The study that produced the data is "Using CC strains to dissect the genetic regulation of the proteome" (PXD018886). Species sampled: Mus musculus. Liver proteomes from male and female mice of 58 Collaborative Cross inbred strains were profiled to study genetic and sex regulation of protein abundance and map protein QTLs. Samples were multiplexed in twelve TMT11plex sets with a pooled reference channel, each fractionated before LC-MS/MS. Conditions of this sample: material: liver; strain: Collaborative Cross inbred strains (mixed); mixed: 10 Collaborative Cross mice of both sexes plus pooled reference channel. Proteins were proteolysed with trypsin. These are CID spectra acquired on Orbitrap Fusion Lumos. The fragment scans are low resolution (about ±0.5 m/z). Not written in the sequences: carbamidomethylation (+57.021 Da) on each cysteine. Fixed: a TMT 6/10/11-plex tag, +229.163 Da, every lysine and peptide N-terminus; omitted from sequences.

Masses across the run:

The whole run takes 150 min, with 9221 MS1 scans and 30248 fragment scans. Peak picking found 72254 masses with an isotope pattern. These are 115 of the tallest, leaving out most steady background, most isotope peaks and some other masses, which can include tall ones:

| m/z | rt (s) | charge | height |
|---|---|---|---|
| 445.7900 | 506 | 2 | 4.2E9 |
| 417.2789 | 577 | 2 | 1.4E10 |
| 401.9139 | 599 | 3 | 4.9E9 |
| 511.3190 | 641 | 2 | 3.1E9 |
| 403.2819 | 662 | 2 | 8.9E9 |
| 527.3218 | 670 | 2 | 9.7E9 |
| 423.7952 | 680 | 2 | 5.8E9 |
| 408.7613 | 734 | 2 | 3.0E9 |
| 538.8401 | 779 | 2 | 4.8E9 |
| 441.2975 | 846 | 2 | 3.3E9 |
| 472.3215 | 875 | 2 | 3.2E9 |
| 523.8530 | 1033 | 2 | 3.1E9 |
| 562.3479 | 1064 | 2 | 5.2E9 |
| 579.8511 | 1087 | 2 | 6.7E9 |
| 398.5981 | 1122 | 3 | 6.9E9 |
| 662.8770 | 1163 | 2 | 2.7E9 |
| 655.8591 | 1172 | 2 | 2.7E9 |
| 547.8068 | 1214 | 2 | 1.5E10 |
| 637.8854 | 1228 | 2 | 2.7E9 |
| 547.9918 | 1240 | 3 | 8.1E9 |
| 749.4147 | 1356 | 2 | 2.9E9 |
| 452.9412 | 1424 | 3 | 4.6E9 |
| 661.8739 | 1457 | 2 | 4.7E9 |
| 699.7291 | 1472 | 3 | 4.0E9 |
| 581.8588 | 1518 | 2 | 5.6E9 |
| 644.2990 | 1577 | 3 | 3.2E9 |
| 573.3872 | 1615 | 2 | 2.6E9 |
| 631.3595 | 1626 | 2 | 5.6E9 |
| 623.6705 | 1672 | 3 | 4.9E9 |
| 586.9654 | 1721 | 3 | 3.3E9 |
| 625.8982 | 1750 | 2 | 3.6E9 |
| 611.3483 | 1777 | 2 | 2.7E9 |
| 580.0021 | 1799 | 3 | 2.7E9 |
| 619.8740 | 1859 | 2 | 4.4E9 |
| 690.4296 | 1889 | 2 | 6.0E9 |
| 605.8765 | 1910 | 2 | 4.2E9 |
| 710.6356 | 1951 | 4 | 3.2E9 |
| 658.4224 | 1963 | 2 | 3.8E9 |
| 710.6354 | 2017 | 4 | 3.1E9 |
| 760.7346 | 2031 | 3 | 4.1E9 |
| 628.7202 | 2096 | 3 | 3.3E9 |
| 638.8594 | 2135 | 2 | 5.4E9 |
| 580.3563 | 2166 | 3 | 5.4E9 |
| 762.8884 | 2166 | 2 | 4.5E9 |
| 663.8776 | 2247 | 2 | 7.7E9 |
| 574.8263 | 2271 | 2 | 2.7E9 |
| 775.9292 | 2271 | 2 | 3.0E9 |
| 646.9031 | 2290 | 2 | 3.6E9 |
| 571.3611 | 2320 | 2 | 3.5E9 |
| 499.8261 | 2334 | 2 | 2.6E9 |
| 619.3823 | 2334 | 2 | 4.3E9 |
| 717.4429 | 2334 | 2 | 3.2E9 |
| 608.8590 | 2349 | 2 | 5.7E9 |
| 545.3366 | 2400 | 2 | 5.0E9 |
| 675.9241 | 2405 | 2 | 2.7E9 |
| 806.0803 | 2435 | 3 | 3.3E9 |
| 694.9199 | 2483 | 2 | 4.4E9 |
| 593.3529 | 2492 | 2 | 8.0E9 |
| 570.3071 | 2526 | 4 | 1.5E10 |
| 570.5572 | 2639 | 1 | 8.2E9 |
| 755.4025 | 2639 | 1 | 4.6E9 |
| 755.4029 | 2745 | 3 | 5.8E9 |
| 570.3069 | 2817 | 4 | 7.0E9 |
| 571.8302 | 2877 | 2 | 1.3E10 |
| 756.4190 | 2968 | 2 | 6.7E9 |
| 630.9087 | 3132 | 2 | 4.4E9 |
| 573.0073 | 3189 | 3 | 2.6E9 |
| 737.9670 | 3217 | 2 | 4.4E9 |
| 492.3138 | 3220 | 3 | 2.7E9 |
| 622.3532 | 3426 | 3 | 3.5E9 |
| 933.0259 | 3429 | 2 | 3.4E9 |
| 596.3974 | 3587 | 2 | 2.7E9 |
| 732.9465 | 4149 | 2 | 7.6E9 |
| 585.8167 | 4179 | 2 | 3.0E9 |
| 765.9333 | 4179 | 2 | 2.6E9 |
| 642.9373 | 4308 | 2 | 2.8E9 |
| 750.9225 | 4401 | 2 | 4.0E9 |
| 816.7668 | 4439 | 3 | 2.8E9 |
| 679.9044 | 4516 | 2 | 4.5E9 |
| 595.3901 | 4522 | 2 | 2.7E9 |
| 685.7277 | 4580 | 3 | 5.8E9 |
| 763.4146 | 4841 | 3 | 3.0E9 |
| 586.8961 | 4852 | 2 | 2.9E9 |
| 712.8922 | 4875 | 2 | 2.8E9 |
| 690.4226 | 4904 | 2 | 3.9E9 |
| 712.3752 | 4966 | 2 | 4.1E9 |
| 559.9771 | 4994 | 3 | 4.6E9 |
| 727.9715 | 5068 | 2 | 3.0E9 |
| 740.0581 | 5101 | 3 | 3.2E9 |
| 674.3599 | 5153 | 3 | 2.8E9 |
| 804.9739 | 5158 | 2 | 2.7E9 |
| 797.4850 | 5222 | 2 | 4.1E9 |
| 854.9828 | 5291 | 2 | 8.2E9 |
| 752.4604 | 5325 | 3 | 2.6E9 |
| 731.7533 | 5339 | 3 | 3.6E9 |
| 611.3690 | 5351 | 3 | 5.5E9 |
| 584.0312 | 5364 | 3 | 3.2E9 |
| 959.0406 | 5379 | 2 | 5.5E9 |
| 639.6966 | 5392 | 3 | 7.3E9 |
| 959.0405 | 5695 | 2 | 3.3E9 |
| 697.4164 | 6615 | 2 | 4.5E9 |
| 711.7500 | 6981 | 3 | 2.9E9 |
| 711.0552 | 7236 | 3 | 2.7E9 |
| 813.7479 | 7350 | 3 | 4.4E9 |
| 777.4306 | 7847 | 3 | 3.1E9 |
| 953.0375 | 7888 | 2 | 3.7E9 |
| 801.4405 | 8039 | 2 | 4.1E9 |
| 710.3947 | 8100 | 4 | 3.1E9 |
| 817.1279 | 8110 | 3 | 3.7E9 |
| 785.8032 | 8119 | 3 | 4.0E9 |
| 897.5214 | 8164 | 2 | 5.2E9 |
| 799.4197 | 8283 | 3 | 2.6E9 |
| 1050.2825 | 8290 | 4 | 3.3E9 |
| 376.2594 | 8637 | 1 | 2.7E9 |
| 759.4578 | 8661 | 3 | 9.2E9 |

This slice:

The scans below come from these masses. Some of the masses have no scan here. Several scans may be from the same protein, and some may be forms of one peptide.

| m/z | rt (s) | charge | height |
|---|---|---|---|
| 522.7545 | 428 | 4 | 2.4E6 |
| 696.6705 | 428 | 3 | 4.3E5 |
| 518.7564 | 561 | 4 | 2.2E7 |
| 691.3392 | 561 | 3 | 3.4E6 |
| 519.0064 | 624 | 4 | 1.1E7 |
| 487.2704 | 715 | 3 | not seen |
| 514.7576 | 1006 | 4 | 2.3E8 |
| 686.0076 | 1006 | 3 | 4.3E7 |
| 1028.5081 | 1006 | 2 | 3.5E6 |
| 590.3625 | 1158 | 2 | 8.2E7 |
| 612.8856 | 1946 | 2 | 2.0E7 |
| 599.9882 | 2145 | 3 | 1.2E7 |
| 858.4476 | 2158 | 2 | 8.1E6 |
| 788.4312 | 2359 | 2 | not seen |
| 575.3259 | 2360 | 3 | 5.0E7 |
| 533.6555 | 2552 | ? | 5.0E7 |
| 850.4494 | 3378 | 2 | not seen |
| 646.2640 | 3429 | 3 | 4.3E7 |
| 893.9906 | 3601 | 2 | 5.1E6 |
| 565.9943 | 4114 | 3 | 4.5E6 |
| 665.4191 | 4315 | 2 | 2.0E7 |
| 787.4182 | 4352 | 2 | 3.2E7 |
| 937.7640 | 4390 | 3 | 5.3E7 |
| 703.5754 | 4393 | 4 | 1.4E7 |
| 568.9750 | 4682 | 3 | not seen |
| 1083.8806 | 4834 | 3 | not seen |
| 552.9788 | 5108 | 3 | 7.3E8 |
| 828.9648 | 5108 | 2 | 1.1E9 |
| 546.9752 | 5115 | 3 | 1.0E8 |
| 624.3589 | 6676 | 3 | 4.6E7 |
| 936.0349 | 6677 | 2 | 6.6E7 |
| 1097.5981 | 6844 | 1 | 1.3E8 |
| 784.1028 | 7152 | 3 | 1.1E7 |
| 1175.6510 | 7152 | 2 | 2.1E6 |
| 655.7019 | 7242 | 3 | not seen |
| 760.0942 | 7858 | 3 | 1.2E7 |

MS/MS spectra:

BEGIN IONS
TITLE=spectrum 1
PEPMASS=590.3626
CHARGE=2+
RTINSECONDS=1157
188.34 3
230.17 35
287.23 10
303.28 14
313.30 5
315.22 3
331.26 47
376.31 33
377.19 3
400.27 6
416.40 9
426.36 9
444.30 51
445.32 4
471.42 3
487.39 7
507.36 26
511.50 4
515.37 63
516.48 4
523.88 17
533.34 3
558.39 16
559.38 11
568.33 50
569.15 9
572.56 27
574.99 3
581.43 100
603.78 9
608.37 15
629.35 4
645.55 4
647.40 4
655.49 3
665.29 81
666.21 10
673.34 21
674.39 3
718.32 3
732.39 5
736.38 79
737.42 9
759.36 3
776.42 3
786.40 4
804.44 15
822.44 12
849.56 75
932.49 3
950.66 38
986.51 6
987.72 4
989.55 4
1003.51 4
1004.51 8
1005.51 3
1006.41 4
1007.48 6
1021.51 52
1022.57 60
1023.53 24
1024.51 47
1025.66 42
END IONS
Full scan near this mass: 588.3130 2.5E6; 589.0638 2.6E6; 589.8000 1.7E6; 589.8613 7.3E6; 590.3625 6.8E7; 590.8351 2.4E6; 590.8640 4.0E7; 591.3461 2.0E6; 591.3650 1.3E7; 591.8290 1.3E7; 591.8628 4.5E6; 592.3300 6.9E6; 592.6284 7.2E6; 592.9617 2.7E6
Proposed peptide: TLAGTMK
Posterior probability: 99%
Also possible: none close
Fragment matches: 581.43 p-H2O²⁺; 665.29 y4; 736.38 y5; 849.56 y6; 515.37 b3; 444.30 b2; 331.26 b1; 376.31 y1; 507.36 y2; 673.34 b5; 804.44 b6; 608.37 y3; 303.28 a1; 666.21 y4 13C; 416.40 a2 or y6-H2O²⁺; 737.42 y5 13C; 426.36 b2-H2O; 487.39 a3; 786.40 b6-H2O; 445.32 b2 13C; 516.48 b3 13C; 647.40 y4-H2O; 674.39 b5 13C; 655.49 b5-H2O; 377.19 y1 13C

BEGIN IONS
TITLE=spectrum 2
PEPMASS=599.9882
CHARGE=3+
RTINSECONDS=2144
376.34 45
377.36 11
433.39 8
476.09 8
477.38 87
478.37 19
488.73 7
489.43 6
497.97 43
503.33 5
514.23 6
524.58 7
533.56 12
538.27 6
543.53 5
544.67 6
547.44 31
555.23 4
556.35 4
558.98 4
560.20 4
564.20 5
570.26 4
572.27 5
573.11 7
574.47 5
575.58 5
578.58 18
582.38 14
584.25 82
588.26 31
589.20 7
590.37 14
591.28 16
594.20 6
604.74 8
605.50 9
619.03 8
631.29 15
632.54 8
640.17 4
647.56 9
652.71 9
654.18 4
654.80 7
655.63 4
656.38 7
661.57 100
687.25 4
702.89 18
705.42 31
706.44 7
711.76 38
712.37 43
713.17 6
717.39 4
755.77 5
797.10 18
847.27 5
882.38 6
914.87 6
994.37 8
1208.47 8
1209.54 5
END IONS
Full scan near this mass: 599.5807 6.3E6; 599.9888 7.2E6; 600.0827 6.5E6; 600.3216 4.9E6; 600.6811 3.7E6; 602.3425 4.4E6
Proposed peptide: CLQTDM[Oxidation]VDITK
Posterior probability: 99%
Also possible: none close
Fragment matches: 661.57 b9²⁺; 477.38 y2; 584.25 y8²⁺; 376.34 y1; 497.97 b6²⁺; 711.76 b10²⁺; 547.44 b7²⁺; 705.42 y4; 478.37 y2 13C; 702.89 b10-H2O²⁺; 631.29 b3; 590.37 y3; 533.56 y7²⁺; 377.36 y1 13C; 994.37 b6; 604.74 b8²⁺; 1208.47 b8; 488.73 b6-H2O²⁺; 706.44 y4 13C; 538.27 b7-H2O²⁺; 1209.54 b8 13C; 503.33 b2

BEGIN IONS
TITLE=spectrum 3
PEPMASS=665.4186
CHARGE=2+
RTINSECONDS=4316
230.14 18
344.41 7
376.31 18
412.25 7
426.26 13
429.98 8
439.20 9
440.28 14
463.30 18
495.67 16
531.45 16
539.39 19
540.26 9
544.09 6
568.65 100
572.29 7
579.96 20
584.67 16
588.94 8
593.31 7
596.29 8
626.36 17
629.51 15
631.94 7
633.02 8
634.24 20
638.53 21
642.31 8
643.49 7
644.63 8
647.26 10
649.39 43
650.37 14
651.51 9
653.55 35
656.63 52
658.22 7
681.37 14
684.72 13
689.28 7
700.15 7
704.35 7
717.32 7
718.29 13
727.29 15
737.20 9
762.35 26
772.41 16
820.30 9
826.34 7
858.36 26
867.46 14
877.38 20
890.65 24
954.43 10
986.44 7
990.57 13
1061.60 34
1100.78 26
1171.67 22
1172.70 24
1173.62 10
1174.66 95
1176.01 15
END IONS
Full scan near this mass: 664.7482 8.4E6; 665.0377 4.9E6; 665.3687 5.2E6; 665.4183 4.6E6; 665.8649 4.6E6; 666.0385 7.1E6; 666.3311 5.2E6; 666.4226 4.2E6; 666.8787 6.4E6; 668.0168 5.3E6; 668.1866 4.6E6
Proposed peptide: PLQLWSK
Posterior probability: 95%
Also possible: none close
Fragment matches: 568.65 b3; 656.63 p-H2O²⁺; 649.39 y3; 762.35 y4; 890.65 y5; 376.31 y1; 463.30 y2; 440.28 b2; 681.37 b4; 867.46 b5; 650.37 y3 13C; 954.43 b6; 412.25 a2

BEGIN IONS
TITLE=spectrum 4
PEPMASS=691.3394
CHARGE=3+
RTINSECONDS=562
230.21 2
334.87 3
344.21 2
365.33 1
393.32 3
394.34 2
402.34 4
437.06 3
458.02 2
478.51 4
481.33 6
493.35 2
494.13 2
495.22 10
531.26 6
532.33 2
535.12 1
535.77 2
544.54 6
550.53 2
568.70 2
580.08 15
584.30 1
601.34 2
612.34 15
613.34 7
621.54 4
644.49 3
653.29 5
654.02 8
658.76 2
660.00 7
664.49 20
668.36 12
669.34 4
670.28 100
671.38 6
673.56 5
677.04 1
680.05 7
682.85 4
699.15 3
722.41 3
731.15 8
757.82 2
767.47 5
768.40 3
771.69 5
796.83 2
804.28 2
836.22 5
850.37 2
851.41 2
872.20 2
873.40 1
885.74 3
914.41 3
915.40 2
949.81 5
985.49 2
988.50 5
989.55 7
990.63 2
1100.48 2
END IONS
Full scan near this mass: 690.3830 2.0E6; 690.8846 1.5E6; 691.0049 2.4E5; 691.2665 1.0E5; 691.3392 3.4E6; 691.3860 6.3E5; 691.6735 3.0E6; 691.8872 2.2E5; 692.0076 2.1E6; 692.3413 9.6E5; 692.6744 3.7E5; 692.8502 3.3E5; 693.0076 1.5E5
Proposed peptide: NHMPYTNAM[Oxidation]VHEVQR
Posterior probability: 99%
Also possible: none close
Fragment matches: 612.34 b3; 580.08 b8²⁺; 668.36 y5; 731.15 y12²⁺; 613.34 b3 13C; 544.54 b7²⁺; 481.33 b2; 767.47 y6; 653.29 b9²⁺; 669.34 y5 13C; 402.34 y3; 768.40 y6 13C; 914.41 y7; 344.21 b1; 493.35 y8²⁺; 985.49 y8

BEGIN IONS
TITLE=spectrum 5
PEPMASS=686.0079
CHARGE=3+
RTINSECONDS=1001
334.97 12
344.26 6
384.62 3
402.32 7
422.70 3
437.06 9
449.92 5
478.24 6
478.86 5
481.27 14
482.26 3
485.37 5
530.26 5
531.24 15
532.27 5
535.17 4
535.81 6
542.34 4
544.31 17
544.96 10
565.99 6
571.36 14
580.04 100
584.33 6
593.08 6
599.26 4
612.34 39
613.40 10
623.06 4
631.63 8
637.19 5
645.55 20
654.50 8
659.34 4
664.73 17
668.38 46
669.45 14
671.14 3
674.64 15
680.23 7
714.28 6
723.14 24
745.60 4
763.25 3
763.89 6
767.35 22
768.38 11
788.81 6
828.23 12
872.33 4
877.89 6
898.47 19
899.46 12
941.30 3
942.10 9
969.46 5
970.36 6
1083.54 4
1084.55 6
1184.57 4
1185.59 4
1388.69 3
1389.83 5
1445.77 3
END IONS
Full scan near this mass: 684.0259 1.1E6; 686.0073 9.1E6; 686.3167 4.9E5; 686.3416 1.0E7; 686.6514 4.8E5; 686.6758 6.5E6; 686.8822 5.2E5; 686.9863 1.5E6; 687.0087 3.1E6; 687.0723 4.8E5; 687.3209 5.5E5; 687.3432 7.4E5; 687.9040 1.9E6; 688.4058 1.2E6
Compared with scan 4, this peptide measures about 15.99 Da lighter. Recurring here: scan 4's b1, b2, b3, b7²⁺, b8²⁺, y3, y5 and y6. Moved by the same mass, divided by the ion's charge: that scan's b9²⁺ to 645.55, y7 to 898.47, y8 to 969.46, y8²⁺ to 485.37, y12²⁺ to 723.14.
Proposed peptide: NHMPYTNAMVHEVQR
Posterior probability: 99%
Also possible: none close
Fragment matches: 580.04 b8²⁺; 668.38 y5; 612.34 b3; 723.14 y12²⁺; 767.35 y6; 645.55 b9²⁺; 898.47 y7; 544.31 b7²⁺; 674.64 y11²⁺; 531.24 y4; 669.45 y5 13C; 481.27 b2; 828.23 b12²⁺; 899.46 y7 13C; 334.97 y5²⁺; 768.38 y6 13C; 613.40 b3 13C; 437.06 b5²⁺; 402.32 y3; 344.26 b1; 532.27 y4 13C; 969.46 y8; 485.37 y8²⁺; 1083.54 y9; 872.33 b5; 542.34 y9²⁺; 1184.57 y10; 482.26 b2 13C; 1388.69 b10

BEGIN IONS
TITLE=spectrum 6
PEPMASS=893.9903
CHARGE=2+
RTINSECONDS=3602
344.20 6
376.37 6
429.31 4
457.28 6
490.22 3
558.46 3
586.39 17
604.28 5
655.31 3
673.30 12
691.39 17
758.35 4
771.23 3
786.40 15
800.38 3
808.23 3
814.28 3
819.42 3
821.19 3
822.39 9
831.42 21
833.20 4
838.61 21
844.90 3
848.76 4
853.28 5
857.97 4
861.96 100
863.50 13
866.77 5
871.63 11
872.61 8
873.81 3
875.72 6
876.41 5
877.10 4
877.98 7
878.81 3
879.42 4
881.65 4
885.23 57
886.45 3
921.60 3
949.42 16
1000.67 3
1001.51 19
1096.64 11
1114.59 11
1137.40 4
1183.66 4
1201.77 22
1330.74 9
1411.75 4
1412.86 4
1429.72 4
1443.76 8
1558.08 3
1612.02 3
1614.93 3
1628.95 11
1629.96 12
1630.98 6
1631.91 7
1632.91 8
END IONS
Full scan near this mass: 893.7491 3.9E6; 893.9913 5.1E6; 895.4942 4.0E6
Proposed peptide: NLESLYFSNNK
Posterior probability: 99%
Also possible: none close
Fragment matches: 885.23 p-H2O²⁺; 1201.77 y8; 838.61 y5; 1001.51 y6; 586.39 b3; 691.39 y4; 949.42 b6; 786.40 b5; 673.30 b4; 1096.64 b7; 1114.59 y7; 1330.74 y9; 1443.76 y10; 376.37 y1; 457.28 b2; 344.20 b1; 604.28 y3; 1411.75 b10; 429.31 a2; 1412.86 b10 13C; 921.60 a6; 490.22 y2; 655.31 b4-H2O

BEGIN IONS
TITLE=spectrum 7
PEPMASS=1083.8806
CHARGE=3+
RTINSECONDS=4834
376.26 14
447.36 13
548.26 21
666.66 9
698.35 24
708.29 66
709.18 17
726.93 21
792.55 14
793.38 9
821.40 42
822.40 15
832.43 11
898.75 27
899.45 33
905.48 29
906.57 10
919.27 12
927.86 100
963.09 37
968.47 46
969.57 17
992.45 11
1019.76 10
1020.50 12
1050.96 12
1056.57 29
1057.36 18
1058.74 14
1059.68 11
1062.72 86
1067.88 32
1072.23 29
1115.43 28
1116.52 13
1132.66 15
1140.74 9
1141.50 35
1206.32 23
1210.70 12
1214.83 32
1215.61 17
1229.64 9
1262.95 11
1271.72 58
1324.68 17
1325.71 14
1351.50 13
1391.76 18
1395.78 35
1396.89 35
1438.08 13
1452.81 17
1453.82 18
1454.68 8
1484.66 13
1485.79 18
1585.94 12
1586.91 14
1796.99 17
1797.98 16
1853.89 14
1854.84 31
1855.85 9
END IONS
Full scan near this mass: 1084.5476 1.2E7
Proposed peptide: none found

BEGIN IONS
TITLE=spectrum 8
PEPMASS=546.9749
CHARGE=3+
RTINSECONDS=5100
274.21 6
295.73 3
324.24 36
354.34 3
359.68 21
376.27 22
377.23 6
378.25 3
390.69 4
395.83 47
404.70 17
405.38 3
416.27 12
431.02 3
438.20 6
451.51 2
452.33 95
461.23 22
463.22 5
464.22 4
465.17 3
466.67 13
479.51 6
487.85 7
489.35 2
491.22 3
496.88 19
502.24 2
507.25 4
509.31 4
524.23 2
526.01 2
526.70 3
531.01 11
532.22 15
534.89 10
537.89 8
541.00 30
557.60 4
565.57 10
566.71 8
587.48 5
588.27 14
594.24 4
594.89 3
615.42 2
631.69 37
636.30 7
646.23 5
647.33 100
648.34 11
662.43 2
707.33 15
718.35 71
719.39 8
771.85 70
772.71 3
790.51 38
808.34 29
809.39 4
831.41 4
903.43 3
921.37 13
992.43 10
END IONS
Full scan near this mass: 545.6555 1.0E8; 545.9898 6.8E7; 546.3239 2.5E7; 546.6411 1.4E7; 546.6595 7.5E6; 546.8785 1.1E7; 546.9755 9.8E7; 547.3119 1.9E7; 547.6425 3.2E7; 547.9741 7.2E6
Proposed peptide: FGMAATLAGT[Dehydrated]MK
Posterior probability: 90%
Also possible: none close
Fragment matches: 647.33 y4; 452.33 b7-H2O²⁺; 718.35 y5; 395.83 b6-H2O²⁺; 631.69 y11²⁺; 324.24 y4²⁺; 541.00 p-H2O³⁺; 808.34 b6; 376.27 y1; 461.23 b7²⁺; 359.68 y5²⁺; 496.88 b8²⁺; 404.70 b6²⁺; 707.33 b5; 466.67 y7²⁺; 921.37 b7; 416.27 y6²⁺ or b2-H2O; 648.34 y4 13C; 992.43 b8; 719.39 y5 13C; 537.89 y9²⁺; 636.30 b4; 507.25 y2; 809.39 b6 13C; 831.41 y6; 903.43 b7-H2O; 502.24 y8²⁺

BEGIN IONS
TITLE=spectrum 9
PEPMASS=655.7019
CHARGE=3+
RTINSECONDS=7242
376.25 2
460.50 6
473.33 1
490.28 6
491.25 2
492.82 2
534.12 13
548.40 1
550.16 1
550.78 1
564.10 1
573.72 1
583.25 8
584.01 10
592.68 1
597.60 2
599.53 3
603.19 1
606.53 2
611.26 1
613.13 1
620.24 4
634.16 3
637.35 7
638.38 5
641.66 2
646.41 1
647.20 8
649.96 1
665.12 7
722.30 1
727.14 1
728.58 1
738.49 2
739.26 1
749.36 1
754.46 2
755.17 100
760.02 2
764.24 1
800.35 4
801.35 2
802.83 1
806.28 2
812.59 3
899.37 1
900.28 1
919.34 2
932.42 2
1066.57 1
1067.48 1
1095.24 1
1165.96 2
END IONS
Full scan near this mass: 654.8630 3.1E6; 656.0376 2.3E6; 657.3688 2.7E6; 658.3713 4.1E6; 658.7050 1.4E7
Proposed peptide: YGEQVLFVYFNK
Posterior probability: 90%
Also possible: none close
Fragment matches: 534.12 b7²⁺; 583.25 b8²⁺; 637.35 y3; 665.12 b9²⁺; 460.50 b6²⁺; 490.28 y2; 620.24 y3-NH3; 800.35 y4; 376.25 y1; 738.49 b10²⁺; 491.25 y2 13C

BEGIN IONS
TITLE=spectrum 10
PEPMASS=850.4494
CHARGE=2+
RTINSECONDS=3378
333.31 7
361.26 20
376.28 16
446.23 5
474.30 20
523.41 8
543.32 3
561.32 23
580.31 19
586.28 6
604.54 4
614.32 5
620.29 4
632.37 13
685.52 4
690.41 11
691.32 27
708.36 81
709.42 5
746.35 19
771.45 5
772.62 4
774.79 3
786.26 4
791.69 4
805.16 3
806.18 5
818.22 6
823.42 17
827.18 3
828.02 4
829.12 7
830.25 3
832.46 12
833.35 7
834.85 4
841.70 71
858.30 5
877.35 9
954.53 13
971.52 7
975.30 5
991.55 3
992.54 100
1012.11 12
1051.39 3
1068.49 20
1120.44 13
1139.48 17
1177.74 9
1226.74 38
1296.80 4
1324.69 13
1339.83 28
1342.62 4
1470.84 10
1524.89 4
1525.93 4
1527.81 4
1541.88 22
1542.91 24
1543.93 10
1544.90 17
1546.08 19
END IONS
Proposed peptide: MLSANMDQGFK
Posterior probability: 99%
Also possible: none close
Fragment matches: 992.54 b7; 708.36 y4; 841.70 p-H2O²⁺; 1226.74 y9; 1339.83 y10; 691.32 y4-NH3; 561.32 b3; 361.26 b1; 474.30 b2; 1068.49 y7; 746.35 b5; 580.31 y3; 1139.48 y8; 823.42 y5; 376.28 y1; 632.37 b4; 954.53 y6; 1324.69 b10; 1120.44 b8; 690.41 y4-H2O; 877.35 b6; 1177.74 b9; 523.41 y2; 333.31 a1; 614.32 b4-H2O; 709.42 y4 13C; 975.30 b7-NH3; 446.23 a2; 1051.39 y7-NH3; 543.32 b3-H2O

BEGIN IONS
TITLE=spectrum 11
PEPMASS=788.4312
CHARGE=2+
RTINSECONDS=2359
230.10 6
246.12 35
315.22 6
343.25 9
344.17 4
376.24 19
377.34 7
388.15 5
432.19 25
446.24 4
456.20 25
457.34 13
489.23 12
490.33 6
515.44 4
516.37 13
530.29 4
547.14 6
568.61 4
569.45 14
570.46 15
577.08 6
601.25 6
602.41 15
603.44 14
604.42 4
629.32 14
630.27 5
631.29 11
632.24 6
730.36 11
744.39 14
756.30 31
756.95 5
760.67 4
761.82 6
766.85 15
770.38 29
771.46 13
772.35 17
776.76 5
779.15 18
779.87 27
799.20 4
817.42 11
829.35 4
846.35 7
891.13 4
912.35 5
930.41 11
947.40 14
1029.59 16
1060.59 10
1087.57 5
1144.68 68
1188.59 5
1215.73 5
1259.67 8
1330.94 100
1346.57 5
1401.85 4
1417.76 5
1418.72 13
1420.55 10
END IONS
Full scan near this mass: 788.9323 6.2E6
Proposed peptide: SAQLTSLVDADAR
Posterior probability: 99%
Also possible: none close
Fragment matches: 1144.68 b9; 246.12 y2; 432.19 y4; 779.15 p-H2O²⁺; 1029.59 b8; 629.32 b4; 947.40 y9; 516.37 b3; 930.41 y9-NH3 or b7; 817.42 b6; 730.36 b5; 1060.59 y10; 1259.67 y12; 846.35 y8; 547.14 y5; 1215.73 b10; 1188.59 y11; 388.15 b2; 1401.85 b12; 829.35 y8-NH3; 530.29 y5-NH3

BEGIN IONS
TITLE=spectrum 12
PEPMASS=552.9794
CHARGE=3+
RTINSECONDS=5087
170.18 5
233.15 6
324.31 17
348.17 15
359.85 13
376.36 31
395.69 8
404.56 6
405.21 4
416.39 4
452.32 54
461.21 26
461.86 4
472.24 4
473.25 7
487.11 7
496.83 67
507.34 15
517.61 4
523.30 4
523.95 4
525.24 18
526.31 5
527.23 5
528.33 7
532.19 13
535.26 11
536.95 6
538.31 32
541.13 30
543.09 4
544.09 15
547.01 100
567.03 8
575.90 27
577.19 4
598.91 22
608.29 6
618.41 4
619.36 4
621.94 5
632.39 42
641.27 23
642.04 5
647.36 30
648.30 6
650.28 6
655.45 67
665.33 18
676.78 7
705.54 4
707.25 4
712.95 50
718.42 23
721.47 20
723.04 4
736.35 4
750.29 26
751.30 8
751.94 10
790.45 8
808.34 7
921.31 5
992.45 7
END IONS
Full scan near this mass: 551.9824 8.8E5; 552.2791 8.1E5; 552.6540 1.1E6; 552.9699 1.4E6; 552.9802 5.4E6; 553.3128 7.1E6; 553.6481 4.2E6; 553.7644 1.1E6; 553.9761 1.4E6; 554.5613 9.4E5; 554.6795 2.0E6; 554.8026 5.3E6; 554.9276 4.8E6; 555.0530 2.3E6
Compared with scan 8, this peptide measures about 18.01 Da heavier. The peaks in common include scan 8's b5, b6, b7²⁺, b8, b8²⁺, y1 and y2. Moved by the same mass: scan 8's y4 to 665.33, y5 to 736.35.
Proposed peptide: FGMAATLAGTMK
Posterior probability: 99%
Also possible: none close
Fragment matches: 496.83 b8²⁺; 452.32 b7-H2O²⁺; 376.36 y1; 647.36 y4-H2O; 575.90 b10²⁺; 461.21 b7²⁺; 641.27 b11²⁺ or y11²⁺; 718.42 y5-H2O; 525.24 b9²⁺; 665.33 y4; 507.34 y2; 395.69 b6-H2O²⁺; 567.03 b10-H2O²⁺; 790.45 b6-H2O; 808.34 b6; 992.45 b8; 608.29 y3; 648.30 y4-H2O 13C; 736.35 y5; 707.25 b5; 618.41 b4-H2O

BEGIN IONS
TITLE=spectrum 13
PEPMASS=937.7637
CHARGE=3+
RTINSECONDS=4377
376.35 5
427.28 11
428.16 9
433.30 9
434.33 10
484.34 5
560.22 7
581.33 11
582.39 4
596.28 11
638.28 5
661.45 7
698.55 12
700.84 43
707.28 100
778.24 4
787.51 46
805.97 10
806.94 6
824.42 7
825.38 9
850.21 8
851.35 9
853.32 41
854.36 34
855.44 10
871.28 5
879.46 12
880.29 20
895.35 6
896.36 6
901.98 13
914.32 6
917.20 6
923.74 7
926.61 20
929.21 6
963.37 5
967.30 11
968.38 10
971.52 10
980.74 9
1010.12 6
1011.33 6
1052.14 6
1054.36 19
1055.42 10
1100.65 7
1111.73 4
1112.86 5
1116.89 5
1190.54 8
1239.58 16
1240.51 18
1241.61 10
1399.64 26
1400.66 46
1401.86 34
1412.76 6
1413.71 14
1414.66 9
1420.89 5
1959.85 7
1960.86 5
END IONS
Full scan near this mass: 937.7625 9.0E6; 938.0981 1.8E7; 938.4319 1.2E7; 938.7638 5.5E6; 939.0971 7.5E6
Proposed peptide: GFFGPDCTQCPGGFSNPCYGK
Posterior probability: 99%
Also possible: none close
Fragment matches: 707.28 y11²⁺; 853.32 y5; 1399.64 b10; 1054.36 y7; 1240.51 y9-H2O; 1239.58 b9; 879.46 b14²⁺; 596.28 y3; 581.33 b3; 967.30 y6; 427.28 y5²⁺; 1055.42 y7 13C; 805.97 b13²⁺; 434.33 b2; 1241.61 y9-H2O 13C; 433.30 y2; 851.35 y13²⁺; 850.21 b6; 1412.76 y11; 638.28 b4; 484.34 y6²⁺; 376.35 y1; 582.39 b3 13C

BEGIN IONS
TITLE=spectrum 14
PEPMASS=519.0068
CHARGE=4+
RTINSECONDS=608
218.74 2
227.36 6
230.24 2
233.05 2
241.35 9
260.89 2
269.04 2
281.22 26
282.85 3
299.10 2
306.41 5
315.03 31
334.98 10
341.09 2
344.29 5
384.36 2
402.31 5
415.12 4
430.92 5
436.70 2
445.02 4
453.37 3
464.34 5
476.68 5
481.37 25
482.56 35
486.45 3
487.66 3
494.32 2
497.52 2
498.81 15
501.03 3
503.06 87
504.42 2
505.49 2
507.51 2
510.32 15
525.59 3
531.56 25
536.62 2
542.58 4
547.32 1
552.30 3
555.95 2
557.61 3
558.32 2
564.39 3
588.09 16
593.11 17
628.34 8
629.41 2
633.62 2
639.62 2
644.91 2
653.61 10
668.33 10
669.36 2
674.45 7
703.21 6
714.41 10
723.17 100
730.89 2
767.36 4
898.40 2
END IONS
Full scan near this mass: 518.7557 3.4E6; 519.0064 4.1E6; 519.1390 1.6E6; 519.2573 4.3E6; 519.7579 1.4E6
Proposed peptide: NHM[Oxidation]PYTNAMVHEVQR picked at isotope +1
Posterior probability: 98%
Also possible: none close
Fragment matches: 723.17 y12²⁺; 482.56 y12³⁺; 315.03 b3²⁺; 481.37 b2; 531.56 y13³⁺; 593.11 y10²⁺; 588.09 b8²⁺; 668.33 y5; 653.61 b9²⁺; 334.98 y5²⁺; 241.35 b2²⁺; 628.34 b3; 674.45 y11²⁺; 464.34 b2-NH3; 344.29 b1; 402.31 y3; 552.30 b7²⁺; 453.37 a2; 669.36 y5 13C; 629.41 b3 13C

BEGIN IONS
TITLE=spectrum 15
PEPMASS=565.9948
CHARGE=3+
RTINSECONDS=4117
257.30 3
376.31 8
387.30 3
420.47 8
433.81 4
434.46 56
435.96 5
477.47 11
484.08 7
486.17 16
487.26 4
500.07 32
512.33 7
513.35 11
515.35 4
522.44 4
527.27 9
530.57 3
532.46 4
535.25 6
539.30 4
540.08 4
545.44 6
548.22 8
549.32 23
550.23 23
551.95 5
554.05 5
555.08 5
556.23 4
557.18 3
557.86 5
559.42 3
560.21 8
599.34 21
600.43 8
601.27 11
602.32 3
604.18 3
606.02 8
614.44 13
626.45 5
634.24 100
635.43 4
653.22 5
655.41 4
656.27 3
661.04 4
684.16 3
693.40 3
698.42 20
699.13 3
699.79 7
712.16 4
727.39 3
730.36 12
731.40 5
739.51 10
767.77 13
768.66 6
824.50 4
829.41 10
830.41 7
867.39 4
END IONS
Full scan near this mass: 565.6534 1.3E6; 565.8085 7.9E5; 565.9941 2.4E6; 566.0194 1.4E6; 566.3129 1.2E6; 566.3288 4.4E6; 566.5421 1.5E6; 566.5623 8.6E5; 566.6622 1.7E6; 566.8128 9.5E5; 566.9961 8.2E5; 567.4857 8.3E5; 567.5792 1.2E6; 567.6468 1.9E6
Proposed peptide: LEEEHMVIVIVR
Posterior probability: 99%
Also possible: none close
Fragment matches: 434.46 b5²⁺; 500.07 b6²⁺; 549.32 b7²⁺; 599.34 y5; 698.42 y6; 486.17 y4; 730.36 b4; 601.27 b3; 829.41 y7; 606.02 b8²⁺; 600.43 y5 13C; 548.22 y9²⁺; 830.41 y7 13C; 731.40 b4 13C; 867.39 b5; 487.26 y4 13C; 387.30 y3; 602.32 b3 13C

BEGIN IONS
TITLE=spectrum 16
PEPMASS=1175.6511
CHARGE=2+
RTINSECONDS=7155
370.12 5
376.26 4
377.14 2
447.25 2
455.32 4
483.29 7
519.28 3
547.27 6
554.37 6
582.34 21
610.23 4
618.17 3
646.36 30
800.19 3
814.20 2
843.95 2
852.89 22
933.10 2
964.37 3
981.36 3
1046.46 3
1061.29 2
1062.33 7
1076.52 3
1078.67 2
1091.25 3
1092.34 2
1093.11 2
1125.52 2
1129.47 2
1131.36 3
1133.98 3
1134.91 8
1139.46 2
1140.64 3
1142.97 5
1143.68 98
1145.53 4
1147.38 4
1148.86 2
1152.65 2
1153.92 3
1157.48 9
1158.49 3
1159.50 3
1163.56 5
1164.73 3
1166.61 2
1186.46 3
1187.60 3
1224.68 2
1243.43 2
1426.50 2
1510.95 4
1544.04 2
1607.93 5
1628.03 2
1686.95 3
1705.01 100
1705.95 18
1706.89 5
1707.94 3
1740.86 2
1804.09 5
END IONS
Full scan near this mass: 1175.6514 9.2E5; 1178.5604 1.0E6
Proposed peptide: M[Oxidation]GLVPPGTQMEQLLYAK
Posterior probability: 99%
Also possible: none close
Fragment matches: 1705.01 y13; 646.36 b4; 852.89 y13²⁺; 1705.95 y13 13C; 547.27 b3; 1607.93 y12; 1804.09 y14; 1510.95 y11; 376.26 y1; 610.23 y3; 1686.95 y13-H2O; 519.28 a3; 447.25 y2; 1224.68 y8; 1740.86 b14; 1628.03 b13

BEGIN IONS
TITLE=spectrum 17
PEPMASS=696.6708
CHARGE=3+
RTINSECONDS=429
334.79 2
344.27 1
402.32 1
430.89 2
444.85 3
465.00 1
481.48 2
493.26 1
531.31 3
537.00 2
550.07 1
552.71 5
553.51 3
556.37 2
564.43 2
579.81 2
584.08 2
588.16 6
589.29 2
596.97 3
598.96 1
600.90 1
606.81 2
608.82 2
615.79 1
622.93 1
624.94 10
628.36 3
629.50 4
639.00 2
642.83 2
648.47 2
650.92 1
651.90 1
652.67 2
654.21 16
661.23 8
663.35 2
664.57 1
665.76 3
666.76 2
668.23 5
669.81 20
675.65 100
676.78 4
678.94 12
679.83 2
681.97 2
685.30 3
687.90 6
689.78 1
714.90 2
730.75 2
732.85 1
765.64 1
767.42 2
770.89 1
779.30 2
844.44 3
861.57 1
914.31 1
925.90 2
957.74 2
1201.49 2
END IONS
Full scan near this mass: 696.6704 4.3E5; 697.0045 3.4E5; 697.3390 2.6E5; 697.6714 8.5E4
Against scan 4, the neutral mass is about 15.99 Da heavier. Recurring here: scan 4's b2 and y5. Moved by the same mass, divided by the ion's charge: that scan's b3 to 628.36, b9²⁺ to 661.23.
Proposed peptide: NHM[Oxidation]PYTNAM[Oxidation]VHEVQR
Posterior probability: 90%
Also possible: none close
Fragment matches: 661.23 b9²⁺; 668.23 y5; 628.36 b3; 531.31 y4; 444.85 b5²⁺; 334.79 y5²⁺; 481.48 b2

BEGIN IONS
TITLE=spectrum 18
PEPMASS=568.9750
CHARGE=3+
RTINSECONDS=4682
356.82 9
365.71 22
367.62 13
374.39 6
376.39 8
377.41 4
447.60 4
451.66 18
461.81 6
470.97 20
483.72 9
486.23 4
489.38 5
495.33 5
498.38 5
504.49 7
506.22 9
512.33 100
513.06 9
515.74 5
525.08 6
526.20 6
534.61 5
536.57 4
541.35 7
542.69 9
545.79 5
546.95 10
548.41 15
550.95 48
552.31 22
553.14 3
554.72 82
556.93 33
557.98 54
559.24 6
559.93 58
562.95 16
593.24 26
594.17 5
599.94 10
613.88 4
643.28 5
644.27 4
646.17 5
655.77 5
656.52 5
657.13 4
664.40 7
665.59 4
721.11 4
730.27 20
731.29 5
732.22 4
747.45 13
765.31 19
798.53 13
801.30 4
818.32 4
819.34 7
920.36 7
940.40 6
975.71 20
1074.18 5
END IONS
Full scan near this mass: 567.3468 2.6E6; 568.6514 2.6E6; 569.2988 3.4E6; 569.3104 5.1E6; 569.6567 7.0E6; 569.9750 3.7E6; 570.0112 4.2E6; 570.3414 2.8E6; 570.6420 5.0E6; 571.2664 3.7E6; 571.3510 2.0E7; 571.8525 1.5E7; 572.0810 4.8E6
Proposed peptide: FWTTPLHSISMR
Posterior probability: 99%
Also possible: none close
Fragment matches: 512.33 y9-H2O²⁺; 556.93 b7²⁺; 593.24 y5; 365.71 y6²⁺; 730.27 y6; 470.97 y8²⁺; 765.31 b4; 356.82 y6-H2O²⁺; 506.22 y4; 664.40 b3; 940.40 y8; 594.17 y5 13C; 731.29 y6 13C

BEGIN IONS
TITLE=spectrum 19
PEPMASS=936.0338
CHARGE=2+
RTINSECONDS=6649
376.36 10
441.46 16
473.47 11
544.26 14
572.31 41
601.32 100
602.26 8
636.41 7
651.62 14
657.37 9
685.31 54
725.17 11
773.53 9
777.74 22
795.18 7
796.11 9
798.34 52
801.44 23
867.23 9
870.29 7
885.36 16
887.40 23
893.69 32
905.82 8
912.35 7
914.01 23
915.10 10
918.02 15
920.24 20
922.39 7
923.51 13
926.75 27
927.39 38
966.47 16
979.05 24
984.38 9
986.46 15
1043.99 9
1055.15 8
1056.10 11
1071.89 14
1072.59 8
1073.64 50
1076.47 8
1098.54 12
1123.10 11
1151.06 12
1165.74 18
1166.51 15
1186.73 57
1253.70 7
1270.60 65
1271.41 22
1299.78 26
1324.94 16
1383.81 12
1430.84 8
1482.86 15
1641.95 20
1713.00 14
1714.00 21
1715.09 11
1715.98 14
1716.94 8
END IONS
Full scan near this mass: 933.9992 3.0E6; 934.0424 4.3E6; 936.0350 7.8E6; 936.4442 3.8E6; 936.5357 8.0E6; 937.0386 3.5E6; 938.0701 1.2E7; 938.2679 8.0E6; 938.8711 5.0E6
Proposed peptide: PNMIISVNGDLVTIR
Posterior probability: 99%
Also possible: none close
Fragment matches: 601.32 y5; 1270.60 b10; 1186.73 y11; 685.31 b4; 798.34 b5; 1073.64 y10; 572.31 b3; 927.39 p-H2O²⁺; 1299.78 y12; 887.40 y8; 1271.41 b10 13C; 885.36 b6; 966.47 b7-H2O; 986.46 y9; 1482.86 b12; 544.26 a3; 1383.81 b11; 1098.54 b8; 984.38 b7; 867.23 b6-H2O; 773.53 y7; 657.37 a4; 602.26 y5 13C; 1430.84 y13; 870.29 y8-NH3; 1253.70 b10-NH3

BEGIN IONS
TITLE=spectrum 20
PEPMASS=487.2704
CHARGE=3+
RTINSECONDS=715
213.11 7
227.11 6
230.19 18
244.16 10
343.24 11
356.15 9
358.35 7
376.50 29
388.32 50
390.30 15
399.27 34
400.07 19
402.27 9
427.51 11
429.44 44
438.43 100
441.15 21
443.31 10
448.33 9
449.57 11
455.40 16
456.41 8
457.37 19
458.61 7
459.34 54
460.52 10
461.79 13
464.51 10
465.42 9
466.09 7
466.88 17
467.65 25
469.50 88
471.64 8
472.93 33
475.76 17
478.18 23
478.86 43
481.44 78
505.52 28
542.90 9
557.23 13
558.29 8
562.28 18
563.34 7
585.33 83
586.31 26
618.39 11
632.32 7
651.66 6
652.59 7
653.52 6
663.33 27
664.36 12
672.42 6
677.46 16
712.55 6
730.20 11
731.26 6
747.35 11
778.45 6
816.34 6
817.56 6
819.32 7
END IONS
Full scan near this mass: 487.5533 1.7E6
Proposed peptide: AFHPDTGEK
Posterior probability: 99%
Also possible: none close
Fragment matches: 438.43 y6²⁺; 469.50 b7-H2O²⁺; 585.33 b3; 481.44 p-H2O³⁺; 399.27 b5²⁺; 663.33 y4; 586.31 b3 13C; 478.18 b7²⁺; 562.28 y3; 664.36 y4 13C; 542.90 b8²⁺; 448.33 b2; 563.34 y3 13C; 358.35 y1-H2O; 778.45 y5

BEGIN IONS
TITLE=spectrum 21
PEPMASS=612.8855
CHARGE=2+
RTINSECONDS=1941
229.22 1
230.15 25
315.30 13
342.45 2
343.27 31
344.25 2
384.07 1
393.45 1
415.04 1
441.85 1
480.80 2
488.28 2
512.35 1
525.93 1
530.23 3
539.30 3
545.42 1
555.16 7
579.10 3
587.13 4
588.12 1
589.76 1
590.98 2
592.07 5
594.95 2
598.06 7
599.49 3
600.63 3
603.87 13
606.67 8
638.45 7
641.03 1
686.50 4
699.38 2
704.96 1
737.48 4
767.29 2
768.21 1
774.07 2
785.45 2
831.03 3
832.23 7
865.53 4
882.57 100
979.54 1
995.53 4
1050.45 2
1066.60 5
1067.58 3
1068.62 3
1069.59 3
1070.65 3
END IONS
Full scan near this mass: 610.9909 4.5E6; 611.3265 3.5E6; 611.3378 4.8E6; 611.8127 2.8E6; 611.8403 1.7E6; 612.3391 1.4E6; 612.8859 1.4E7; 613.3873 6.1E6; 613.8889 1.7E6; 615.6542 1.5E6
Proposed peptide: LPVVVQNAR
Posterior probability: 99%
Also possible: none close
Fragment matches: 882.57 y8; 343.27 b1; 315.30 a1; 603.87 p-H2O²⁺; 638.45 b4; 737.48 b5; 865.53 b6; 686.50 y6; 539.30 b3; 785.45 y7

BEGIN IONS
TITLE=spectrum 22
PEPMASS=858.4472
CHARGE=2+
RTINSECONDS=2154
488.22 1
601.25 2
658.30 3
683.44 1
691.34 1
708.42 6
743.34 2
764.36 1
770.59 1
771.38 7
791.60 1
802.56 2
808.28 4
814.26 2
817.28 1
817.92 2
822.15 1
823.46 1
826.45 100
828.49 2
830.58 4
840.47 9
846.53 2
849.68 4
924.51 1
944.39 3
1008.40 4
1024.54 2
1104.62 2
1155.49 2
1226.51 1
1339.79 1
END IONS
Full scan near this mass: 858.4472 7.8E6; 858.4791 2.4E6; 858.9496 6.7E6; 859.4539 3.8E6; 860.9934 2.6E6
Proposed peptide: M[Oxidation]LSANMDQGFK
Posterior probability: 75%
Also possible: MLSANM[Oxidation]DQGFK (prob. 5%); other (prob. 20%)
Fragment matches, taking the likeliest candidate: 708.42 y4; 1008.40 b7; 849.68 p-H2O²⁺

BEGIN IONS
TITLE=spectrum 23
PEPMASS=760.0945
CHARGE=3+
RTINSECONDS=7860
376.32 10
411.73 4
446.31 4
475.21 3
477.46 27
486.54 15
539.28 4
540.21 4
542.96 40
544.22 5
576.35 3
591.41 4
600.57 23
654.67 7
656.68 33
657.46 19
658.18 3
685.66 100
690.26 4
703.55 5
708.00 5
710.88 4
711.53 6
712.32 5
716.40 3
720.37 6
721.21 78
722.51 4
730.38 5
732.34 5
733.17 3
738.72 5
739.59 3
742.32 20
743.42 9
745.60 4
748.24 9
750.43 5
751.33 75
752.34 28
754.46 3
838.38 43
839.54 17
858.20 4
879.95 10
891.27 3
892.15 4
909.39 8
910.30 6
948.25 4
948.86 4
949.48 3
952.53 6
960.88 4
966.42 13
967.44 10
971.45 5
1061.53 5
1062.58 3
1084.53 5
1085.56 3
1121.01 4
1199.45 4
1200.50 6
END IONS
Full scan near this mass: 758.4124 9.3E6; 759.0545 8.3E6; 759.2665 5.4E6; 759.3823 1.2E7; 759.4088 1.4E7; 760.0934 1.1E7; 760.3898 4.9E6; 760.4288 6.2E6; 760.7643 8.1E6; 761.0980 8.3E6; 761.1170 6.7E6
Proposed peptide: NAGALTTLLDLGASPDYK
Posterior probability: 99%
Also possible: none close
Fragment matches: 685.66 b12²⁺; 721.21 b13²⁺; 751.33 y4; 838.38 y5; 542.96 b9²⁺; 656.68 b11²⁺; 752.34 y4 13C; 600.57 b10²⁺; 839.54 y5 13C; 486.54 b8²⁺; 966.42 y7; 376.32 y1 or y4²⁺; 967.44 y7 13C; 909.39 y6; 971.45 b8; 1061.53 y8-H2O; 1084.53 b9; 539.28 y2; 710.88 y11²⁺; 1085.56 b9 13C

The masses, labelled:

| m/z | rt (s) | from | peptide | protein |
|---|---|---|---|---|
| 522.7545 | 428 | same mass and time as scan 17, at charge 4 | NHM[Oxidation]PYTNAM[Oxidation]VHEVQR | Cyp2c40 |
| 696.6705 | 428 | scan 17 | NHM[Oxidation]PYTNAM[Oxidation]VHEVQR | Cyp2c40 |
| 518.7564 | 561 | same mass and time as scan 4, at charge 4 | NHMPYTNAM[Oxidation]VHEVQR | Cyp2c40 |
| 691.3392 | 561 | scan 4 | NHMPYTNAM[Oxidation]VHEVQR | Cyp2c40 |
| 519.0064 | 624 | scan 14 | NHM[Oxidation]PYTNAMVHEVQR picked at isotope +1 | Cyp2c40 |
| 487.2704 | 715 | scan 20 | AFHPDTGEK | Sfxn2 (or a close relative) |
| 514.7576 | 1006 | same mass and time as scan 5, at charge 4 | NHMPYTNAMVHEVQR | Cyp2c40 |
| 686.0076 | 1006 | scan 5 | NHMPYTNAMVHEVQR | Cyp2c40 |
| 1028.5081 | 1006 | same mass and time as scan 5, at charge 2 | NHMPYTNAMVHEVQR | Cyp2c40 |
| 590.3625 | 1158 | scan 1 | TLAGTMK | Acadvl |
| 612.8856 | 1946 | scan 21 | LPVVVQNAR | Fcsk |
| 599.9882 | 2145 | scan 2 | CLQTDM[Oxidation]VDITK | Nat8f1 |
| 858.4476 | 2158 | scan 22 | M[Oxidation]LSANMDQGFK (uncertain) | Acadvl, if the peptide is right |
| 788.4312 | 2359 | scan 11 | SAQLTSLVDADAR | Ftcd |
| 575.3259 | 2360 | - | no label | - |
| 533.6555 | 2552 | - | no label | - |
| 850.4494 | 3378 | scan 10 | MLSANMDQGFK | Acadvl |
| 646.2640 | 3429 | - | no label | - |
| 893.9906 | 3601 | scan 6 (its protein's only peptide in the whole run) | NLESLYFSNNK | Lrrc8d (rests on one peptide) |
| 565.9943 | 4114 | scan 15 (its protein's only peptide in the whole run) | LEEEHMVIVIVR | Rbm15b (rests on one peptide) |
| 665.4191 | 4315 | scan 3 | PLQLWSK | Shank3 |
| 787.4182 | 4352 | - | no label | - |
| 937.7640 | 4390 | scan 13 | GFFGPDCTQCPGGFSNPCYGK | Stab1 |
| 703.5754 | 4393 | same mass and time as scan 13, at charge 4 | GFFGPDCTQCPGGFSNPCYGK | Stab1 |
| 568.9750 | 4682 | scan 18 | FWTTPLHSISMR | Stab1 |
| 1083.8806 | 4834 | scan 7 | no label | - |
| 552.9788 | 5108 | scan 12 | FGMAATLAGTMK | Acadvl |
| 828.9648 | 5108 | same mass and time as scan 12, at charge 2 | FGMAATLAGTMK | Acadvl |
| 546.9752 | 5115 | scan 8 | FGMAATLAGT[Dehydrated]MK | Acadvl |
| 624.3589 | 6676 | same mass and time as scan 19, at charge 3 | PNMIISVNGDLVTIR | Fabp4 |
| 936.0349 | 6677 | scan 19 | PNMIISVNGDLVTIR | Fabp4 |
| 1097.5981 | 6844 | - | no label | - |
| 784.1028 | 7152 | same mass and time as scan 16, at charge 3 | M[Oxidation]GLVPPGTQMEQLLYAK | Sfxn2 |
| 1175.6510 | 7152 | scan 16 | M[Oxidation]GLVPPGTQMEQLLYAK | Sfxn2 |
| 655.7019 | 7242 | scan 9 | YGEQVLFVYFNK | Sfxn2 |
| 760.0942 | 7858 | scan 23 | NAGALTTLLDLGASPDYK | Shank3 |

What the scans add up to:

- Scans 1, 8, 10 and 12: 3 peptides of Very long-chain specific acyl-CoA dehydrogenase, mitochondrial (Acadvl, P50544). These scans cover residues 343-354 and 400-410 of its 656 residues. Scan 22 may belong here too.
- Scans 3 and 23: 2 peptides of SH3 and multiple ankyrin repeat domains protein 3 (Shank3, Q4ACU6). These scans cover residues 195-212 and 1663-1669 of its 1730 residues.
- Scans 9, 16 and 20: 3 peptides of Sideroflexin-2 (Sfxn2, Q925N2). These scans cover residues 55-71, 77-85 and 309-320 of its 322 residues. 1 of the peptides could also come from a close relative.
- Scans 13 and 18: 2 peptides of Stabilin-1 (Stab1, Q8R4Y4). These scans cover residues 724-744 and 1916-1927 of its 2571 residues.